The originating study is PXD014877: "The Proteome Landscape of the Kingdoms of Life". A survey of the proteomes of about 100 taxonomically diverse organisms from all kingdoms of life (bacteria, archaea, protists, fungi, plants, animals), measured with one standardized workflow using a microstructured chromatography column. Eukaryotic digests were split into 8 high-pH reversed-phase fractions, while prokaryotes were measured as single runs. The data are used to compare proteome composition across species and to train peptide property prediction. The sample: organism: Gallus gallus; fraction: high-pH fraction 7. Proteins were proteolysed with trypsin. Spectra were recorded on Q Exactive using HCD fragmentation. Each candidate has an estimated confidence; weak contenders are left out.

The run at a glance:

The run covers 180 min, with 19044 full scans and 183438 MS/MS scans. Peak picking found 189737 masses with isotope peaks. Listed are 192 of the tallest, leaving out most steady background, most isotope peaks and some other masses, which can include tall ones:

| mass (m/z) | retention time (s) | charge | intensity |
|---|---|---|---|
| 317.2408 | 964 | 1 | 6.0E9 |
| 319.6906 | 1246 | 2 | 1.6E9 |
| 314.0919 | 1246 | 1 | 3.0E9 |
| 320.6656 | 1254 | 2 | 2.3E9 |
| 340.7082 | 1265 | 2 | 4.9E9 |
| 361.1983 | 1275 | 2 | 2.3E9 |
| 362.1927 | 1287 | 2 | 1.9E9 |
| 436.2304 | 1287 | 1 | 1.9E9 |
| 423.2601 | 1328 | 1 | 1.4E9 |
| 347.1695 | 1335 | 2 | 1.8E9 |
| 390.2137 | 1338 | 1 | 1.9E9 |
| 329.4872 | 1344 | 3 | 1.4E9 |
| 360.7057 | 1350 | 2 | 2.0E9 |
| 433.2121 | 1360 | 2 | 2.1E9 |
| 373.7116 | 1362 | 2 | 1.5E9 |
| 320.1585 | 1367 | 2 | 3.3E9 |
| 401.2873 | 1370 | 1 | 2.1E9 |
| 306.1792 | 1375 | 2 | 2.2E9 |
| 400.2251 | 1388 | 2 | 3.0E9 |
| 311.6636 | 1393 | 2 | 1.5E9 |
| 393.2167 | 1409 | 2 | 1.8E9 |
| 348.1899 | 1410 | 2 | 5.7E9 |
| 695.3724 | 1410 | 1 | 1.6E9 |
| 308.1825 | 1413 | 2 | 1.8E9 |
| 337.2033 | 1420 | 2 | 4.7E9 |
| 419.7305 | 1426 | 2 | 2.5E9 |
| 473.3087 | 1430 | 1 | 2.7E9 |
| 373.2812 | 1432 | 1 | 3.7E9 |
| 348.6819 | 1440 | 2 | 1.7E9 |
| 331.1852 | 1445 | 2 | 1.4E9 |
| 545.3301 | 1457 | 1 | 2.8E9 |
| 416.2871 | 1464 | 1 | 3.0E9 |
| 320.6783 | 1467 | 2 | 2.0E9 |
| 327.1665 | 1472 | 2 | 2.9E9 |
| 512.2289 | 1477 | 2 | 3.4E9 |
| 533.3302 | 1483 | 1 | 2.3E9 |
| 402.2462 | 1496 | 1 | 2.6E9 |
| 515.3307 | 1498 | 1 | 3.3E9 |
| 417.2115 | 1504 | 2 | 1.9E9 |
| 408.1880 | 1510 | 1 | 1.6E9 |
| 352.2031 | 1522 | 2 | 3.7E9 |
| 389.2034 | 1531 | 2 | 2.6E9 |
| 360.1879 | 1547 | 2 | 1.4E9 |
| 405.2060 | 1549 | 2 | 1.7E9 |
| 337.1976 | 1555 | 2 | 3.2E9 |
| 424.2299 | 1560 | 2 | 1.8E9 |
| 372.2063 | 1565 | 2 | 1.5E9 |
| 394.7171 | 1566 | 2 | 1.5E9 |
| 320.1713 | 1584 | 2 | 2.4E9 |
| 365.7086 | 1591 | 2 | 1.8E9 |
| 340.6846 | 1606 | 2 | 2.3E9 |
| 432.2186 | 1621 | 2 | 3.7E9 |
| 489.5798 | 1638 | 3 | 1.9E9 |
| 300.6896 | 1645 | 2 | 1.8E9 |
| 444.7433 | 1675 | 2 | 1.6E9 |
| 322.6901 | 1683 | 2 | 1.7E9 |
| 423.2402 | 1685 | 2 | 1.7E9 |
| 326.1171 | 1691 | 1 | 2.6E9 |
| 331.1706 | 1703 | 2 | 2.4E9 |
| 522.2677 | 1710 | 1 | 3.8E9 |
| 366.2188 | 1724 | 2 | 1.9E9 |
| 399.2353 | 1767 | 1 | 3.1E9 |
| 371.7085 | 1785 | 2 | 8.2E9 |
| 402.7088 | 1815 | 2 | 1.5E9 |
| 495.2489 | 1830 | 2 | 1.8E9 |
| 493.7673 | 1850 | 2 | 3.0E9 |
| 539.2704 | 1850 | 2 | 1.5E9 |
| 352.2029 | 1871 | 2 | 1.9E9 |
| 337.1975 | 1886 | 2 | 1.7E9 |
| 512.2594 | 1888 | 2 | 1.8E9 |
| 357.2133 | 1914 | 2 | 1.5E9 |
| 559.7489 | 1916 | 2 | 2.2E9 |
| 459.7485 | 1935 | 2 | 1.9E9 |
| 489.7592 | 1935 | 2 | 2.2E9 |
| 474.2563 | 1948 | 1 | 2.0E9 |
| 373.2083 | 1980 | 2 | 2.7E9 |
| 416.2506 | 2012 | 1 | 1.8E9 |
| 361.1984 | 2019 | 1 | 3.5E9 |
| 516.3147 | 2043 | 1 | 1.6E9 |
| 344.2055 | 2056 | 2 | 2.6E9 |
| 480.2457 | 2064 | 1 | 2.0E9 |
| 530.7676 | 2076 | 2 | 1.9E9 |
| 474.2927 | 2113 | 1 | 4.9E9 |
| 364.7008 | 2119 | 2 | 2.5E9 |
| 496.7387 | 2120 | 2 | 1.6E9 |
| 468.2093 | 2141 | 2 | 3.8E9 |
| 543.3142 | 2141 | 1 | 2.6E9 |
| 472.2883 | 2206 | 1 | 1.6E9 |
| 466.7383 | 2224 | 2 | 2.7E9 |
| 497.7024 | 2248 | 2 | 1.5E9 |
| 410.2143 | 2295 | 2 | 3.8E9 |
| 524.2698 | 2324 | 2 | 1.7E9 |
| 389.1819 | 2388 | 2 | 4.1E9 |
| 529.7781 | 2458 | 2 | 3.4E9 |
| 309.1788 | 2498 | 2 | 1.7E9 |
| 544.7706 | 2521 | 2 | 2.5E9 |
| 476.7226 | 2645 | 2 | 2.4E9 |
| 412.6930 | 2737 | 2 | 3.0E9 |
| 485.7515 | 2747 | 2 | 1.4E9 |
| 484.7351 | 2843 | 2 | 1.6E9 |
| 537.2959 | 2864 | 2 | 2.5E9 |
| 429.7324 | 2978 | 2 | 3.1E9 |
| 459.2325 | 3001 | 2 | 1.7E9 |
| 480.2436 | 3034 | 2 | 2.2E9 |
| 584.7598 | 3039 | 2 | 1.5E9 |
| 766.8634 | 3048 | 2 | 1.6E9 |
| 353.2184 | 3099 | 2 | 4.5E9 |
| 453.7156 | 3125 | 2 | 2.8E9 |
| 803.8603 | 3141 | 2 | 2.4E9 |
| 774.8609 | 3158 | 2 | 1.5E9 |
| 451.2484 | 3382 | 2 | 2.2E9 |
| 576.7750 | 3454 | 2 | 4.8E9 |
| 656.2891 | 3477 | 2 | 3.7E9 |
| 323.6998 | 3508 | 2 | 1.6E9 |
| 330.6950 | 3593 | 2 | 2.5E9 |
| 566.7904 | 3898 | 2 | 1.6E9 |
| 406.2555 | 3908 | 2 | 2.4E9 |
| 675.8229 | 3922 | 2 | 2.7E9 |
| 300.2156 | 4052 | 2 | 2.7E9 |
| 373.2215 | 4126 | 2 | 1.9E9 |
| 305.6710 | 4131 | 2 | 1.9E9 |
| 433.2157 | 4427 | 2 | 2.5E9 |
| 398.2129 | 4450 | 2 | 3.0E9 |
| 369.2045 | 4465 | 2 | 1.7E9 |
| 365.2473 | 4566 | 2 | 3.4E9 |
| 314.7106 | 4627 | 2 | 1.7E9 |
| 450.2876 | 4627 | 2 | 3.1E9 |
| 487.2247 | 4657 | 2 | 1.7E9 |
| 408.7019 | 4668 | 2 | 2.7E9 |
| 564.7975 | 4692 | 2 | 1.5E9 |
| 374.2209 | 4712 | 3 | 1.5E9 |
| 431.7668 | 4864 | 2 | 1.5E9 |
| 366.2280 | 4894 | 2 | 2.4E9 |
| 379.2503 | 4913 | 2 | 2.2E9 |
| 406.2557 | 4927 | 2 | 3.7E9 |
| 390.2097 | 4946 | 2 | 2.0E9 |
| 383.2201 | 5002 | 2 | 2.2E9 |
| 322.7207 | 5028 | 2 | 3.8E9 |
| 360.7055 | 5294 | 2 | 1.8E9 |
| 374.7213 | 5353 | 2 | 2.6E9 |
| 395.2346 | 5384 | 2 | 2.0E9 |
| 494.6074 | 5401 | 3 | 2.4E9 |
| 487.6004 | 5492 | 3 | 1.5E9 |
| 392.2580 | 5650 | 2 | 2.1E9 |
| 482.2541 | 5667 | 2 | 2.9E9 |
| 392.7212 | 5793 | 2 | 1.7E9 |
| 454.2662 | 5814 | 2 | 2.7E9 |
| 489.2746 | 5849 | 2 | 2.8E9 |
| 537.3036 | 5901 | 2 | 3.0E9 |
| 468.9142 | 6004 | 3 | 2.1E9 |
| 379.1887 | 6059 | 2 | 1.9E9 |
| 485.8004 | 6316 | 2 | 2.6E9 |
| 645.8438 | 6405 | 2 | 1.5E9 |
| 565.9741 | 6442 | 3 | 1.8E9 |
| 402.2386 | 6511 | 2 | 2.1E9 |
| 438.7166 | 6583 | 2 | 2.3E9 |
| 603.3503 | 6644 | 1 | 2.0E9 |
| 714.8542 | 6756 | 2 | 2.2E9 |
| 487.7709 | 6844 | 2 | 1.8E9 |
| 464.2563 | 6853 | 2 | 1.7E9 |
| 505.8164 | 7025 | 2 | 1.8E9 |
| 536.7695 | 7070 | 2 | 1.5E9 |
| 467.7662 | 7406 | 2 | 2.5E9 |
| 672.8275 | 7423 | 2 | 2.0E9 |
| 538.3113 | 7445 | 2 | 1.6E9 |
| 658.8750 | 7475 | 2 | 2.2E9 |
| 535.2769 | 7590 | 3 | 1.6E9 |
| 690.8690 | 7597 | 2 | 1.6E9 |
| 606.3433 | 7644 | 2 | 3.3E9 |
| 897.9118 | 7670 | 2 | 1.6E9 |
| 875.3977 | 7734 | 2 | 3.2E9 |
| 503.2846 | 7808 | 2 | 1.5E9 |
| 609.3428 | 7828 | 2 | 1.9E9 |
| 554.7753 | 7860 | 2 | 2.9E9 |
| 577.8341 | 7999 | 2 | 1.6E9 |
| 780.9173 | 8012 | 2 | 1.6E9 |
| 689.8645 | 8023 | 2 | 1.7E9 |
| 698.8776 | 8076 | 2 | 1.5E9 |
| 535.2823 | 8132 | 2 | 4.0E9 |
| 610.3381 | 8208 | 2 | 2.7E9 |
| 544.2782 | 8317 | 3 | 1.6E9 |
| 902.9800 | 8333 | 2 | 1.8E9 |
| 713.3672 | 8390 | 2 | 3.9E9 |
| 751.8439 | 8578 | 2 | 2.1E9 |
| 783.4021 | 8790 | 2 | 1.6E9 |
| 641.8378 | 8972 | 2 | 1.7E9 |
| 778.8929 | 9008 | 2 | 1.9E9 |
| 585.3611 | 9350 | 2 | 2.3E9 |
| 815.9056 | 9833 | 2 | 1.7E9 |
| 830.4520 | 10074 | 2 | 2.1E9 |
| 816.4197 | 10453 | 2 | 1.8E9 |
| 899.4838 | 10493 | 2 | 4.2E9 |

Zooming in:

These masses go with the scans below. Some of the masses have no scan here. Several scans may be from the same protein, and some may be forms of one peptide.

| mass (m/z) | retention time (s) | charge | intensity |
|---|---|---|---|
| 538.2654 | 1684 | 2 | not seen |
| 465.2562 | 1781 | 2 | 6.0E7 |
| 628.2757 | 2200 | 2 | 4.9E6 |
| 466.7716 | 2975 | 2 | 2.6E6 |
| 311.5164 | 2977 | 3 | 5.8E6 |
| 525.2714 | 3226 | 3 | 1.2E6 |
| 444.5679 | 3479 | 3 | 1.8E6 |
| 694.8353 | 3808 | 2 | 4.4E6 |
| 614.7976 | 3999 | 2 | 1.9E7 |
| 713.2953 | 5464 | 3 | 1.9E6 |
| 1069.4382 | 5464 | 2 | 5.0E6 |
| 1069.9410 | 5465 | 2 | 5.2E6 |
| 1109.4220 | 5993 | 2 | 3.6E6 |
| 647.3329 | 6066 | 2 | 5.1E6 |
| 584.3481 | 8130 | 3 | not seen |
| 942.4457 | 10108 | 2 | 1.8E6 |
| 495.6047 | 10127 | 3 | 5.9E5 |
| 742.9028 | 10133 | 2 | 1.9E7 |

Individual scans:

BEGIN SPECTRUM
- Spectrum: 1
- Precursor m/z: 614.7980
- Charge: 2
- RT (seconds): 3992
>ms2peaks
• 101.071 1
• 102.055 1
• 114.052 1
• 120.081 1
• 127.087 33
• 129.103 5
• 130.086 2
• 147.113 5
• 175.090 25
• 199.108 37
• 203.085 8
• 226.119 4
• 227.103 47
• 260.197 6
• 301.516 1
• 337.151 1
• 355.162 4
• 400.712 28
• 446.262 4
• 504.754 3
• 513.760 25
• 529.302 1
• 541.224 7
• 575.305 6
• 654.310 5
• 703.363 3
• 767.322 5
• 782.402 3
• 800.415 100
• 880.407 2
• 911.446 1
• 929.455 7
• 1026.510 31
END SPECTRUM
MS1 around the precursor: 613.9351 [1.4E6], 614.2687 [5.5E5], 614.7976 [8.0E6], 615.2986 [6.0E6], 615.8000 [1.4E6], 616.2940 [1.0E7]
Annotation: 147.113 (y1 +K) | 260.197 (y2 +L) | 446.262 (y4 +GE) | 575.305 (y5 +E) | 703.363 (y6 +Q) | 800.415 (y7 +P) | 400.712 (y7++) | 929.455 (y8 +E) | 1026.510 (y9 +P) | 513.760 (y9++) | 203.085 (b2 +AM) | 129.103 (y1-H2O) | 130.086 (y1-NH3) | 782.402 (y7-H2O) | 911.446 (y8-H2O) | 504.754 (y9-H2O++) | 175.090 (a2) | 199.108 (int. PE-CO) | 226.119 (int. PQ) | 227.103 (int. PE) | 337.151 (int. EPQ-H2O) | 355.162 (int. EPQ) | 541.224 (int. PQEGE) | 654.310 (int. PQEGEL) | 101.071 (Imm-Q) | 102.055 (Imm-E)
ID: AMPEPQEGELK (99%)
Source protein: Vesicle amine transport 1 like (VAT1L, A0A8V0XPJ0)

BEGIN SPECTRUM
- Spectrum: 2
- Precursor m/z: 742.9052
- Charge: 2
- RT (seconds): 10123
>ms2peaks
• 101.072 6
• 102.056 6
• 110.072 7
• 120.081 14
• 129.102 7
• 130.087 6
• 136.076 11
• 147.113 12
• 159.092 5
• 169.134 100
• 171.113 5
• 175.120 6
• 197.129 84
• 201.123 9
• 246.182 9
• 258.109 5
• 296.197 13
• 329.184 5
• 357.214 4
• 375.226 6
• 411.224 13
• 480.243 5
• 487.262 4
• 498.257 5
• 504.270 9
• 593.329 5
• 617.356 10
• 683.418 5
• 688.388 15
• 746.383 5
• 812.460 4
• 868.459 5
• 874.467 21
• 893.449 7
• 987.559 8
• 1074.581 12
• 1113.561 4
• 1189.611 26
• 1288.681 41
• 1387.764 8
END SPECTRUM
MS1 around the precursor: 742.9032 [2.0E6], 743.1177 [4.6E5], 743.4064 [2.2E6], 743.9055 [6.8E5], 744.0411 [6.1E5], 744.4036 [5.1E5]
Annotation: 147.113 (y1 +K) | 246.182 (y2 +V) | 375.226 (y3 +E) | 504.270 (y4 +E) | 617.356 (y5 +L) | 688.388 (y6 +A) | 874.467 (y7 +W) | 987.559 (y8 +L) | 1074.581 (y9 +S) | 1189.611 (y10 +D) | 1288.681 (y11 +V) | 197.129 (b2 +PV) | 296.197 (b3 +V) | 411.224 (b4 +D) | 498.257 (b5 +S) | 868.459 (b8 +LWA) | 129.102 (y1-H2O) | 130.087 (y1-NH3) | 357.214 (y3-H2O) | 480.243 (b5-H2O) | 593.329 (b6-H2O) | 169.134 (a2) | 201.123 (int. SL) | 102.056 (Imm-E) | 159.092 (Imm-W)
ID: PVVDSLWALEEVK (99%)
Source protein: Vesicle amine transport 1 like (VAT1L, A0A8V0XPJ0)

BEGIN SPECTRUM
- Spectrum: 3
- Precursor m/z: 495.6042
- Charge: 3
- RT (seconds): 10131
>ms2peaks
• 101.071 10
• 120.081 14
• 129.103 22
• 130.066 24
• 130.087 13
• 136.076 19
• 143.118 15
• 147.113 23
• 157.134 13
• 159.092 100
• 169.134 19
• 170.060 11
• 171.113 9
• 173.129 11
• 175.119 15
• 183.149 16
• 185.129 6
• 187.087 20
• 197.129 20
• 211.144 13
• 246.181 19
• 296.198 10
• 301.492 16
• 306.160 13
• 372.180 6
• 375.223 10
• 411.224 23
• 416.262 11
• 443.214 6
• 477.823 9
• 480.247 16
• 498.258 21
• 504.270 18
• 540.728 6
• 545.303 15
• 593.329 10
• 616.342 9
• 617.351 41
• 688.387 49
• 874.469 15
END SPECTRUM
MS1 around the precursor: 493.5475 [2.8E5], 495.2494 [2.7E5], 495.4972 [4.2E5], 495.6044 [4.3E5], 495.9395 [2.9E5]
Same neutral mass as scan 2, in a different charge state and at about the same time. Recurring here: scan 2's b5, y1, y2, y3, y4, y5, y6 and y7.
Annotation: 147.113 (y1 +K) | 246.181 (y2 +V) | 375.223 (y3 +E) | 504.270 (y4 +E) | 617.351 (y5 +L) | 688.387 (y6 +A) | 874.469 (y7 +W) | 197.129 (b2 +PV) | 296.198 (b3 +V) | 411.224 (b4 +D) | 498.258 (b5 +S) | 129.103 (y1-H2O) | 130.087 (y1-NH3) | 480.247 (b5-H2O) | 593.329 (b6-H2O) | 169.134 (a2) | 157.134 (int. AL-CO) | 185.129 (int. AL) | 372.180 (int. LEE) | 443.214 (int. ALEE) | 159.092 (Imm-W)
ID: PVVDSLWALEEVK (99%)
Source protein: Vesicle amine transport 1 like (VAT1L, A0A8V0XPJ0)

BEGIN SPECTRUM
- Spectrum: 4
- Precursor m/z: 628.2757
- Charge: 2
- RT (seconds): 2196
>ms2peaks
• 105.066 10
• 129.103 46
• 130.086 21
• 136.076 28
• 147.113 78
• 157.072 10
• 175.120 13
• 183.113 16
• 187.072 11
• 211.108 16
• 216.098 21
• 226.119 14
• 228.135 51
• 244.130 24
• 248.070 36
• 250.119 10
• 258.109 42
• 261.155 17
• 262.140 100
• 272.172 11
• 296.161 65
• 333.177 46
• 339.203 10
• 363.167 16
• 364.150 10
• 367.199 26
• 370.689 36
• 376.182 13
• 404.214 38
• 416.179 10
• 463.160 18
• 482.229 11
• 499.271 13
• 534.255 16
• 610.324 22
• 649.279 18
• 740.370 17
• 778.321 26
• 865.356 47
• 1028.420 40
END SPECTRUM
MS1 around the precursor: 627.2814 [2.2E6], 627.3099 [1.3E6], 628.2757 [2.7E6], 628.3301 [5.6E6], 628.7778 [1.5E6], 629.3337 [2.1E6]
Annotation: 147.113 (y1 +K) | 261.155 (y3 +GG) | 376.182 (y4 +D) | 534.255 (y6 +SA) | 649.279 (y7 +D) | 778.321 (y8 +E) | 865.356 (y9 +S) | 1028.420 (y10 +Y) | 228.135 (b2 +LN) | 129.103 (y1-H2O) | 130.086 (y1-NH3) | 244.130 (y3-NH3) | 211.108 (b2-NH3) | 136.076 (Imm-Y)
ID: LNYSEDSADGGK (99%)
Source protein: Sentrin-specific protease 6 (SENP6, A0A8V0XL74)

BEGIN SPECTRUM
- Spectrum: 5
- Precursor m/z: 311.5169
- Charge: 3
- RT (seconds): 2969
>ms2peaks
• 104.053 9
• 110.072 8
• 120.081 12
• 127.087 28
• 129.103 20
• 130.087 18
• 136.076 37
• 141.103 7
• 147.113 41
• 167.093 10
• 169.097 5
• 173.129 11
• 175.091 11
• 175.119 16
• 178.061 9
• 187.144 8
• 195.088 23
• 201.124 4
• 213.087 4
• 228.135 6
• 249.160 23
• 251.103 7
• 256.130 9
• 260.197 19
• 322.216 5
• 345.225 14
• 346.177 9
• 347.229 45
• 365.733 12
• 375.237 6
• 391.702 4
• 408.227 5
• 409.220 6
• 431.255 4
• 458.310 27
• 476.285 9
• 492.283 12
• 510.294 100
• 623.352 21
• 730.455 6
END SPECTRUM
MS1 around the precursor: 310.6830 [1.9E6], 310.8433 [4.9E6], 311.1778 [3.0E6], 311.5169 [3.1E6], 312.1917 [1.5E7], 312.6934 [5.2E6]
Annotation: 175.119 (y1 +R) | 345.225 (y3 +GL) | 458.310 (y4 +L) | 322.216 (y5++ +K(+57.02)) | 730.455 (y6 +S) | 365.733 (y6++) | 431.255 (y7++ +M) | 175.091 (a2) | 104.053 (Imm-M)
ID: AMSK(+57.02)LGLR (90%)
Source protein: Nascent polypeptide-associated complex subunit alpha (NACA, Q13765, Homo sapiens) (or a close relative)

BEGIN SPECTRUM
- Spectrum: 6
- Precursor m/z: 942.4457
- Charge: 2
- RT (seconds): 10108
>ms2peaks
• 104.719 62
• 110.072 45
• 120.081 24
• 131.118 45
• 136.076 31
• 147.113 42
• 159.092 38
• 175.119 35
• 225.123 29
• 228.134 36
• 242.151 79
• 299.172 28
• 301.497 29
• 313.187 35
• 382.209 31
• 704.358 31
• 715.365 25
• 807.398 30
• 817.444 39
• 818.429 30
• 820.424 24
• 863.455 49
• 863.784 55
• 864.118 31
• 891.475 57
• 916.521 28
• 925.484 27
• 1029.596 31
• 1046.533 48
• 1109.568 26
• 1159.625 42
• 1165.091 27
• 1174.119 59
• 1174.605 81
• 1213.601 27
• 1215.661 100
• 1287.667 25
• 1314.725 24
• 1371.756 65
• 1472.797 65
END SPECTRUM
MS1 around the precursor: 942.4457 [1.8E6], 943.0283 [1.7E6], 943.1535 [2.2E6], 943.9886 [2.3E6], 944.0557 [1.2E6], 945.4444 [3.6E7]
Annotation: 147.113 (y1 +K) | 1213.601 (y10) | 120.081 (Imm-F) | 136.076 (Imm-Y) | 159.092 (Imm-W)
ID: NAWAEVVC(+57.02)TPAEFVYK (30%) / KM(+15.99)APSTC(+57.02)ASTGSLQWNK via the M+1 peak (5%)
Source protein: Vesicle amine transport 1 like (VAT1L, A0A8V0XPJ0), if the peptide is right

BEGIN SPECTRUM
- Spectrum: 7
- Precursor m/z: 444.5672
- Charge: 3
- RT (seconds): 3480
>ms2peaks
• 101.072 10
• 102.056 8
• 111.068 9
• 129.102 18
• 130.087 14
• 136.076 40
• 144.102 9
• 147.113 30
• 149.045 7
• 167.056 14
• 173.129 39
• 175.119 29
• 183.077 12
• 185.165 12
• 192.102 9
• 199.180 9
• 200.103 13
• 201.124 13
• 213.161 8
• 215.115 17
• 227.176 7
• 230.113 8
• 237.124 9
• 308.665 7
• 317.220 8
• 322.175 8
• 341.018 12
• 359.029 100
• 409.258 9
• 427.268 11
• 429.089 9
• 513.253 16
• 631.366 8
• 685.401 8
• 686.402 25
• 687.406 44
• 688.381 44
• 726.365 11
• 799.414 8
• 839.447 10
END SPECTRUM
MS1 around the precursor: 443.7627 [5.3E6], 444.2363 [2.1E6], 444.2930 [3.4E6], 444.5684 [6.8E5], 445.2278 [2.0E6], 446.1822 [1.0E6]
Annotation: 175.119 (y1 +R) | 513.253 (y4 +SNH) | 726.365 (y6 +NV) | 839.447 (y7 +L) | 237.124 (a2) | 101.072 (Imm-Q) | 136.076 (Imm-Y)
ID: YTQVLNVSNHR via the M+1 peak (70%)
Source protein: Proto-oncogene c-Rel (REL, P16236), if the peptide is right

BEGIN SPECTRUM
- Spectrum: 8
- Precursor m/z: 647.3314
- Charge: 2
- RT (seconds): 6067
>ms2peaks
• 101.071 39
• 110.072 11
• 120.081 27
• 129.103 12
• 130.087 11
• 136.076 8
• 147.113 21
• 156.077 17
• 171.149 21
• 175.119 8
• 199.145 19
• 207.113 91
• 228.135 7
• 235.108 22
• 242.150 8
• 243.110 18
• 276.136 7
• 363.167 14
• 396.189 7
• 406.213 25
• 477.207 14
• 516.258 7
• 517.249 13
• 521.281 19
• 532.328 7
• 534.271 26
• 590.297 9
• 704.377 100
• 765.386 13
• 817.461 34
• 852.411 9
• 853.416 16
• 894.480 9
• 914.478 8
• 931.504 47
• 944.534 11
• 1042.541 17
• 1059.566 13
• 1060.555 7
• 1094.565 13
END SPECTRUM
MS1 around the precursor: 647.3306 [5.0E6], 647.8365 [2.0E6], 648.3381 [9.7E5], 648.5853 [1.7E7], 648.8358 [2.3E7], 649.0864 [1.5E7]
Annotation: 147.113 (y1 +K) | 406.213 (y3 +C(+57.02)V) | 534.271 (y4 +Q) | 704.377 (y6 +GI) | 817.461 (y7 +L) | 931.504 (y8 +N) | 1059.566 (y9 +Q) | 235.108 (b2 +SF) | 363.167 (b3 +Q) | 477.207 (b4 +N) | 590.297 (b5 +L) | 129.103 (y1-H2O) | 130.087 (y1-NH3) | 516.258 (y4-H2O) | 517.249 (y4-NH3) | 914.478 (y8-NH3) | 1042.541 (y9-NH3) | 207.113 (a2) | 228.135 (int. NL) | 242.150 (int. IQ) | 243.110 (int. QN) | 276.136 (int. FQ) | 101.071 (Imm-Q) | 120.081 (Imm-F)
ID: SFQNLGIQC(+57.02)VK (99%)
Source protein: Proto-oncogene c-Rel (REL, P16236) (or a close relative)

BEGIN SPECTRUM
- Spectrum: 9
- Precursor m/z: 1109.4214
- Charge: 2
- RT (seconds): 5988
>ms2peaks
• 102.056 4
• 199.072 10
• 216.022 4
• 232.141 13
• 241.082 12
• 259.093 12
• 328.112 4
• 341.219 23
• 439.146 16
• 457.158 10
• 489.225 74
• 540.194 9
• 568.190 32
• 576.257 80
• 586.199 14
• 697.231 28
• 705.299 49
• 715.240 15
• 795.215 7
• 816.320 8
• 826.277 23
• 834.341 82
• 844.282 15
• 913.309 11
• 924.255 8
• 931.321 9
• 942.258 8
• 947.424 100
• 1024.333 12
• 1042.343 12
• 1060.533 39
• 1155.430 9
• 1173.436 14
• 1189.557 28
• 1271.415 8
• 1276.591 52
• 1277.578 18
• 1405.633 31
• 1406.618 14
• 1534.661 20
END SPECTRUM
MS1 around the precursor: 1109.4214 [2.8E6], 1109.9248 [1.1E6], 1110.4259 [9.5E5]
Annotation: 232.141 (y2 +GR) | 489.225 (y4 +PC(+57.02)) | 576.257 (y5 +S) | 705.299 (y6 +E) | 834.341 (y7 +E) | 947.424 (y8 +L) | 1189.557 (y10 +EI) | 1276.591 (y11 +S) | 1405.633 (y12 +E) | 1534.661 (y13 +E) | 259.093 (b2 +EE) | 942.258 (b7) | 1271.415 (b10 +SEI) | 816.320 (y7-H2O) | 241.082 (b2-H2O) | 457.158 (b4-H3PO4) | 586.199 (b5-H3PO4) | 715.240 (b6-H3PO4) | 795.215 (b6-H2O) | 844.282 (b7-H3PO4) | 924.255 (b7-H2O) | 931.321 (b8-H3PO4) | 1173.436 (b10-H3PO4) | 102.056 (a1)
ID: EEES(+79.97)EEESEILEESPC(+57.02)GR (95%)
Source protein: Nuclear receptor binding protein 2 (A0A8V0YD92)

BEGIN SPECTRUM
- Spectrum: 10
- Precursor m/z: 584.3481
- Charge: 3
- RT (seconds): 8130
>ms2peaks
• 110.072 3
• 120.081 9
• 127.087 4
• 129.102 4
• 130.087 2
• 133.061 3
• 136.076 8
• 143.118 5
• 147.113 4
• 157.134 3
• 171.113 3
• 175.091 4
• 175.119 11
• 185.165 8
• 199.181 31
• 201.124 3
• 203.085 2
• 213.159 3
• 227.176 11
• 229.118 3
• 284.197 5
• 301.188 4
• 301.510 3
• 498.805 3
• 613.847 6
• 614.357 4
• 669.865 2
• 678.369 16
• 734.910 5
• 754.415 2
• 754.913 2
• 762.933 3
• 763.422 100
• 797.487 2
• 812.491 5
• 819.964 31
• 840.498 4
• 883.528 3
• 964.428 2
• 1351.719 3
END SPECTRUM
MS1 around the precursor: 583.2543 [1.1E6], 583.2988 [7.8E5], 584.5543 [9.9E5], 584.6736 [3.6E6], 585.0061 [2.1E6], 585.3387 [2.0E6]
Annotation: 147.113 (y1 +K) | 812.491 (y8) | 883.528 (y9 +A) | 762.933 (y14++) | 227.176 (b2 +LI) | 129.102 (y1-H2O) | 130.087 (y1-NH3) | 201.124 (y2-NH3) | 199.181 (a2)
ID: LILDVEK(+57.02)APTPLVSAK (30%) / (+57.02)-LILDVEKAPTPLVSAK (5%)
Source protein: Vesicle amine transport 1 like (VAT1L, A0A8V0XPJ0), if the peptide is right

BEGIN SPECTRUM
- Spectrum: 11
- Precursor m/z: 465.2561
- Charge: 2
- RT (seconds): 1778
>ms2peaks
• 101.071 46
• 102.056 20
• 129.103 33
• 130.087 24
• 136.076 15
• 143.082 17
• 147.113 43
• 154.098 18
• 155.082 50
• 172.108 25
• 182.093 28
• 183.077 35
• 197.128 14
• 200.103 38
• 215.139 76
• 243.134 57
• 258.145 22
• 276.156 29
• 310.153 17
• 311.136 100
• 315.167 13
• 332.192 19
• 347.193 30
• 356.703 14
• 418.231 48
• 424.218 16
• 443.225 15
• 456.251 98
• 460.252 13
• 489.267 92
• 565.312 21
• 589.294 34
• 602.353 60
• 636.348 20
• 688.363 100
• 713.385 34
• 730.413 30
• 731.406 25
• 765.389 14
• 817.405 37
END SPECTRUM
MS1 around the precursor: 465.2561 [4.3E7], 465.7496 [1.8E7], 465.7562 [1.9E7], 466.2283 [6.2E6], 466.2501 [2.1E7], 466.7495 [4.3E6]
Annotation: 147.113 (y1 +K) | 276.156 (y2 +E) | 347.193 (y3 +A) | 418.231 (y4 +A) | 489.267 (y5 +A) | 602.353 (y6 +L) | 730.413 (y7 +Q) | 200.103 (b2 +QA) | 129.103 (y1-H2O) | 130.087 (y1-NH3) | 258.145 (y2-H2O) | 713.385 (y7-NH3) | 356.703 (y7-H2O++) | 182.093 (b2-H2O) | 183.077 (b2-NH3) | 310.153 (b3-H2O) | 311.136 (b3-NH3) | 424.218 (b4-NH3) | 565.312 (b6-H2O) | 636.348 (b7-H2O) | 765.389 (b8-H2O) | 101.071 (a1) | 172.108 (a2) | 456.251 (precursor-H2O++) | 143.082 (int. AA) | 102.056 (Imm-E)
ID: QAQLAAAEK (99%)
Source protein: Nascent polypeptide-associated complex subunit alpha (NACA, Q13765, Homo sapiens) (or a close relative)

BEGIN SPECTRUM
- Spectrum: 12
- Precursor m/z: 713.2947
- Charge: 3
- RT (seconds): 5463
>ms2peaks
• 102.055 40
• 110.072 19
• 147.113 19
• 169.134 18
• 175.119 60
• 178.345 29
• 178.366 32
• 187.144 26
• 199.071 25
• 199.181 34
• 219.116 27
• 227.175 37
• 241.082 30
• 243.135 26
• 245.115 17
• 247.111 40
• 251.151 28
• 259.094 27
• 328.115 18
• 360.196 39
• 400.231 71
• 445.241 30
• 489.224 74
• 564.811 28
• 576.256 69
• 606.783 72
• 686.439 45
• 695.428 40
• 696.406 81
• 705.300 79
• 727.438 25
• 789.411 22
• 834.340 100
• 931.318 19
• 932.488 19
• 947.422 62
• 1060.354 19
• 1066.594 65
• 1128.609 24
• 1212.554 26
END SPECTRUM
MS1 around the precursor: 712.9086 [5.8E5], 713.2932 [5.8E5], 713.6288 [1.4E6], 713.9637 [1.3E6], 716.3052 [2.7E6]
Compared with scan 9, the neutral mass is about 79.97 Da lighter. Shared peaks include scan 9's b2, y4, y5, y6, y7 and y8.
Annotation: 175.119 (y1 +R) | 489.224 (y4 +PC(+57.02)G) | 245.115 (y4++) | 576.256 (y5 +S) | 705.300 (y6 +E) | 834.340 (y7 +E) | 947.422 (y8 +L) | 259.094 (b2 +EE) | 241.082 (b2-H2O) | 931.318 (b8-H2O) | 1060.354 (b9-H2O) | 102.055 (a1)
ID: EEESEEESEILEESPC(+57.02)GR (90%)
Source protein: Nuclear receptor binding protein 2 (A0A8V0YD92)

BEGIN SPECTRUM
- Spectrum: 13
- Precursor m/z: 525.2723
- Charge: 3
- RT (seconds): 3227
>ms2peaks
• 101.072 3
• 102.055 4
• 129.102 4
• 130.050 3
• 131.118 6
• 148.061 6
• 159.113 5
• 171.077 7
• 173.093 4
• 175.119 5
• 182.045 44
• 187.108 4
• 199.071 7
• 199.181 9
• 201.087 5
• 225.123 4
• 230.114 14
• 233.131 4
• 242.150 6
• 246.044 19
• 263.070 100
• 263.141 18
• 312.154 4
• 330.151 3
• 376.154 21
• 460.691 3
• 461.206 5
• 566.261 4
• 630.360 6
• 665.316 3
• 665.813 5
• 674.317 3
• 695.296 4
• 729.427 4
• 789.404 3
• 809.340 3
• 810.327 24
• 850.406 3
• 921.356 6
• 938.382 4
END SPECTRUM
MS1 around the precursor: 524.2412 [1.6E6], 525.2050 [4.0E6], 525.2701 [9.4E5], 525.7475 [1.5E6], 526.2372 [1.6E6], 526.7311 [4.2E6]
Annotation: 630.360 (y5) | 729.427 (y6 +V) | 674.317 (y12++) | 665.813 (b12++) | 129.102 (y1-H2O) | 665.316 (y12-H2O++) | 199.181 (a2) | 101.072 (Imm-Q) | 102.055 (Imm-E)
ID: LIQDC(+57.02)GSAVTERPK (90%)
Source protein: Proto-oncogene c-Rel (REL, P16236)

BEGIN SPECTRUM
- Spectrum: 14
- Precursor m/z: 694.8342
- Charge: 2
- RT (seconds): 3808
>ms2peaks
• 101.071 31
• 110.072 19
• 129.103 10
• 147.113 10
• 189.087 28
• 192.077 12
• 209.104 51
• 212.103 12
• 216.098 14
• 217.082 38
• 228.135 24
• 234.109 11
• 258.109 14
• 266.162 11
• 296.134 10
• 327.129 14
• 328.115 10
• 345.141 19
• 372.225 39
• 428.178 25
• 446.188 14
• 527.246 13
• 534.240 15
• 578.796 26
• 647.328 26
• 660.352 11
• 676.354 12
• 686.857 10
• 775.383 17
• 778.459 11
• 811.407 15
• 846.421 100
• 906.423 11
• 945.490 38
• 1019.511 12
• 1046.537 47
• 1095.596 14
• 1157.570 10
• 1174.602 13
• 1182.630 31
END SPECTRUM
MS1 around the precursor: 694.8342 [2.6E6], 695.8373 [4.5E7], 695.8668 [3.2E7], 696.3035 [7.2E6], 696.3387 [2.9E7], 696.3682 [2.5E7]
Annotation: 234.109 (y2 +NT) | 228.135 (b2 +VQ) | 216.098 (y2-H2O) | 217.082 (y2-NH3) | 345.141 (y3-H2O) | 101.071 (Imm-Q)
ID: VQGEAVSNIQENT (60%)
Source protein: Nascent polypeptide-associated complex subunit alpha (NACA, Q13765, Homo sapiens) (or a close relative), if the peptide is right

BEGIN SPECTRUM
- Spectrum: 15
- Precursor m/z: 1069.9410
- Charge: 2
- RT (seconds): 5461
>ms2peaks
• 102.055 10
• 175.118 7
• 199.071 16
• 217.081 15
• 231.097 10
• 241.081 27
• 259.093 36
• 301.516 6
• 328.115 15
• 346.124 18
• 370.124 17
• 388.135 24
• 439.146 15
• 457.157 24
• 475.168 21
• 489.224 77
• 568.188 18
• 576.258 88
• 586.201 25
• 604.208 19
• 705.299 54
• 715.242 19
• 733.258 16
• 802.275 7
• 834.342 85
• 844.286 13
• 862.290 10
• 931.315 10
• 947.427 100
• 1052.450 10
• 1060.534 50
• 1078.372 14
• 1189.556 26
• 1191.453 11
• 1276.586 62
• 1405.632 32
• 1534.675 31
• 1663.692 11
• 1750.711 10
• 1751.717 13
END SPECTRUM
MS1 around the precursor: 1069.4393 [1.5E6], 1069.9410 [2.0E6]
Annotation: 175.118 (y1 +R) | 489.224 (y4 +PC(+57.02)G) | 576.258 (y5 +S) | 705.299 (y6 +E) | 834.342 (y7 +E) | 947.427 (y8 +L) | 1189.556 (y10 +EI) | 1276.586 (y11 +S) | 1405.632 (y12 +E) | 1534.675 (y13 +E) | 1663.692 (y14 +E) | 259.093 (b2 +EE) | 388.135 (b3 +E) | 475.168 (b4 +S) | 604.208 (b5 +E) | 733.258 (b6 +E) | 862.290 (b7 +E) | 1078.372 (b9 +SE) | 1191.453 (b10 +I) | 241.081 (b2-H2O) | 370.124 (b3-H2O) | 457.157 (b4-H2O) | 586.201 (b5-H2O) | 715.242 (b6-H2O) | 844.286 (b7-H2O) | 931.315 (b8-H2O) | 102.055 (a1) | 231.097 (a2) | 199.071 (int. ES-H2O) | 217.081 (int. ES) | 328.115 (int. EES-H2O) | 346.124 (int. EES)
ID: EEESEEESEILEESPC(+57.02)GR via the M+1 peak (99%)
Source protein: Nuclear receptor binding protein 2 (A0A8V0YD92)

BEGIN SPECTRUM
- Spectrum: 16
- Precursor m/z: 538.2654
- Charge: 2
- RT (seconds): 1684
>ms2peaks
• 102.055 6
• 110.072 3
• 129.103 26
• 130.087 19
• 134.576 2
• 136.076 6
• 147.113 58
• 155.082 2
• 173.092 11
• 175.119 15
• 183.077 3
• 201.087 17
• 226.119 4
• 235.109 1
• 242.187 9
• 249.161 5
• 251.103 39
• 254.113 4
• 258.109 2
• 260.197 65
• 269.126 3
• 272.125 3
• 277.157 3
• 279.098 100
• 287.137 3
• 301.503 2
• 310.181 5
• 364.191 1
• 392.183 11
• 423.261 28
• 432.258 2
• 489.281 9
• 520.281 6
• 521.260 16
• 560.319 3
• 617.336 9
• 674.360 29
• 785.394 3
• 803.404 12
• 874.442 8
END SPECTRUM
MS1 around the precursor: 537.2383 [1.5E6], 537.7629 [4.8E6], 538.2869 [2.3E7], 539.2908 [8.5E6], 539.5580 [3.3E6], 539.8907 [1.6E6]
Annotation: 175.119 (y1 +R) | 432.258 (y4 +GSL) | 489.281 (y5 +G) | 560.319 (y6 +A) | 617.336 (y7 +G) | 674.360 (y8 +G) | 803.404 (y9 +E) | 874.442 (y10 +A) | 201.087 (b2 +EA) | 272.125 (b3 +A) | 785.394 (y9-H2O) | 183.077 (b2-H2O) | 254.113 (b3-H2O) | 102.055 (a1) | 173.092 (a2) | 258.109 (int. AEG)
ID: EAAEGGAGGSLR via the M+1 peak (99%)
Source protein: Vesicle amine transport 1 like (VAT1L, A0A8V0XPJ0)

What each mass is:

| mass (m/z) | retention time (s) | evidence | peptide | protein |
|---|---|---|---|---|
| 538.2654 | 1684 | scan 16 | EAAEGGAGGSLR via the M+1 peak | VAT1L |
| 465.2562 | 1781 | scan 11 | QAQLAAAEK | NACA (or a close relative) |
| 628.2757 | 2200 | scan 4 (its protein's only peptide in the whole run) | LNYSEDSADGGK | SENP6 (rests on one peptide) |
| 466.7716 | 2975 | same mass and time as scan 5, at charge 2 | AMSK(+57.02)LGLR | NACA (or a close relative) |
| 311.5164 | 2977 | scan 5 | AMSK(+57.02)LGLR | NACA (or a close relative) |
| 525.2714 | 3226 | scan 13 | LIQDC(+57.02)GSAVTERPK | REL |
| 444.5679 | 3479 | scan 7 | YTQVLNVSNHR via the M+1 peak (uncertain) | REL, if the peptide is right |
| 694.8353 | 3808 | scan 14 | VQGEAVSNIQENT (uncertain) | NACA (or a close relative), if the peptide is right |
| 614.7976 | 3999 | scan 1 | AMPEPQEGELK | VAT1L |
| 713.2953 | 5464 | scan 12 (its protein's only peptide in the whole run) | EEESEEESEILEESPC(+57.02)GR | Nuclear receptor binding protein 2 (A0A8V0YD92) (rests on one peptide) |
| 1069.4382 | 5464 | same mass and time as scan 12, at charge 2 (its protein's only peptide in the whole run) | EEESEEESEILEESPC(+57.02)GR | Nuclear receptor binding protein 2 (A0A8V0YD92) (rests on one peptide) |
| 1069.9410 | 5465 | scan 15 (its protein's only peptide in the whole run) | EEESEEESEILEESPC(+57.02)GR via the M+1 peak | Nuclear receptor binding protein 2 (A0A8V0YD92) (rests on one peptide) |
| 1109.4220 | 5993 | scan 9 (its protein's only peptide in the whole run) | EEES(+79.97)EEESEILEESPC(+57.02)GR | Nuclear receptor binding protein 2 (A0A8V0YD92) (rests on one peptide) |
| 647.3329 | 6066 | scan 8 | SFQNLGIQC(+57.02)VK | REL (or a close relative) |
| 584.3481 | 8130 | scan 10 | LILDVEK(+57.02)APTPLVSAK (only a guess) | VAT1L, if the peptide is right |
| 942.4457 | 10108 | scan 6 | NAWAEVVC(+57.02)TPAEFVYK (only a guess) | VAT1L, if the peptide is right |
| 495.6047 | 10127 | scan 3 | PVVDSLWALEEVK | VAT1L |
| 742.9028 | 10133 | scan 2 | PVVDSLWALEEVK | VAT1L |

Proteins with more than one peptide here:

- Scans 1, 2, 3 and 16: 3 peptides of Vesicle amine transport 1 like (VAT1L, A0A8V0XPJ0). These scans cover residues 23-34, 61-71 and 348-360 of its 432 residues. Scans 6 and 10 may belong here too.
- Scans 5 and 11: 2 peptides of Nascent polypeptide-associated complex subunit alpha (NACA, Q13765, Homo sapiens). These scans cover residues 79-86 and 134-142 of its 215 residues. Each could also come from a close relative. Scan 14 may belong here too.
- Scans 8 and 13: 2 peptides of Proto-oncogene c-Rel (REL, P16236). These scans cover residues 100-110 and 302-315 of its 598 residues. 1 of the peptides could also come from a close relative. Scan 7 may belong here too.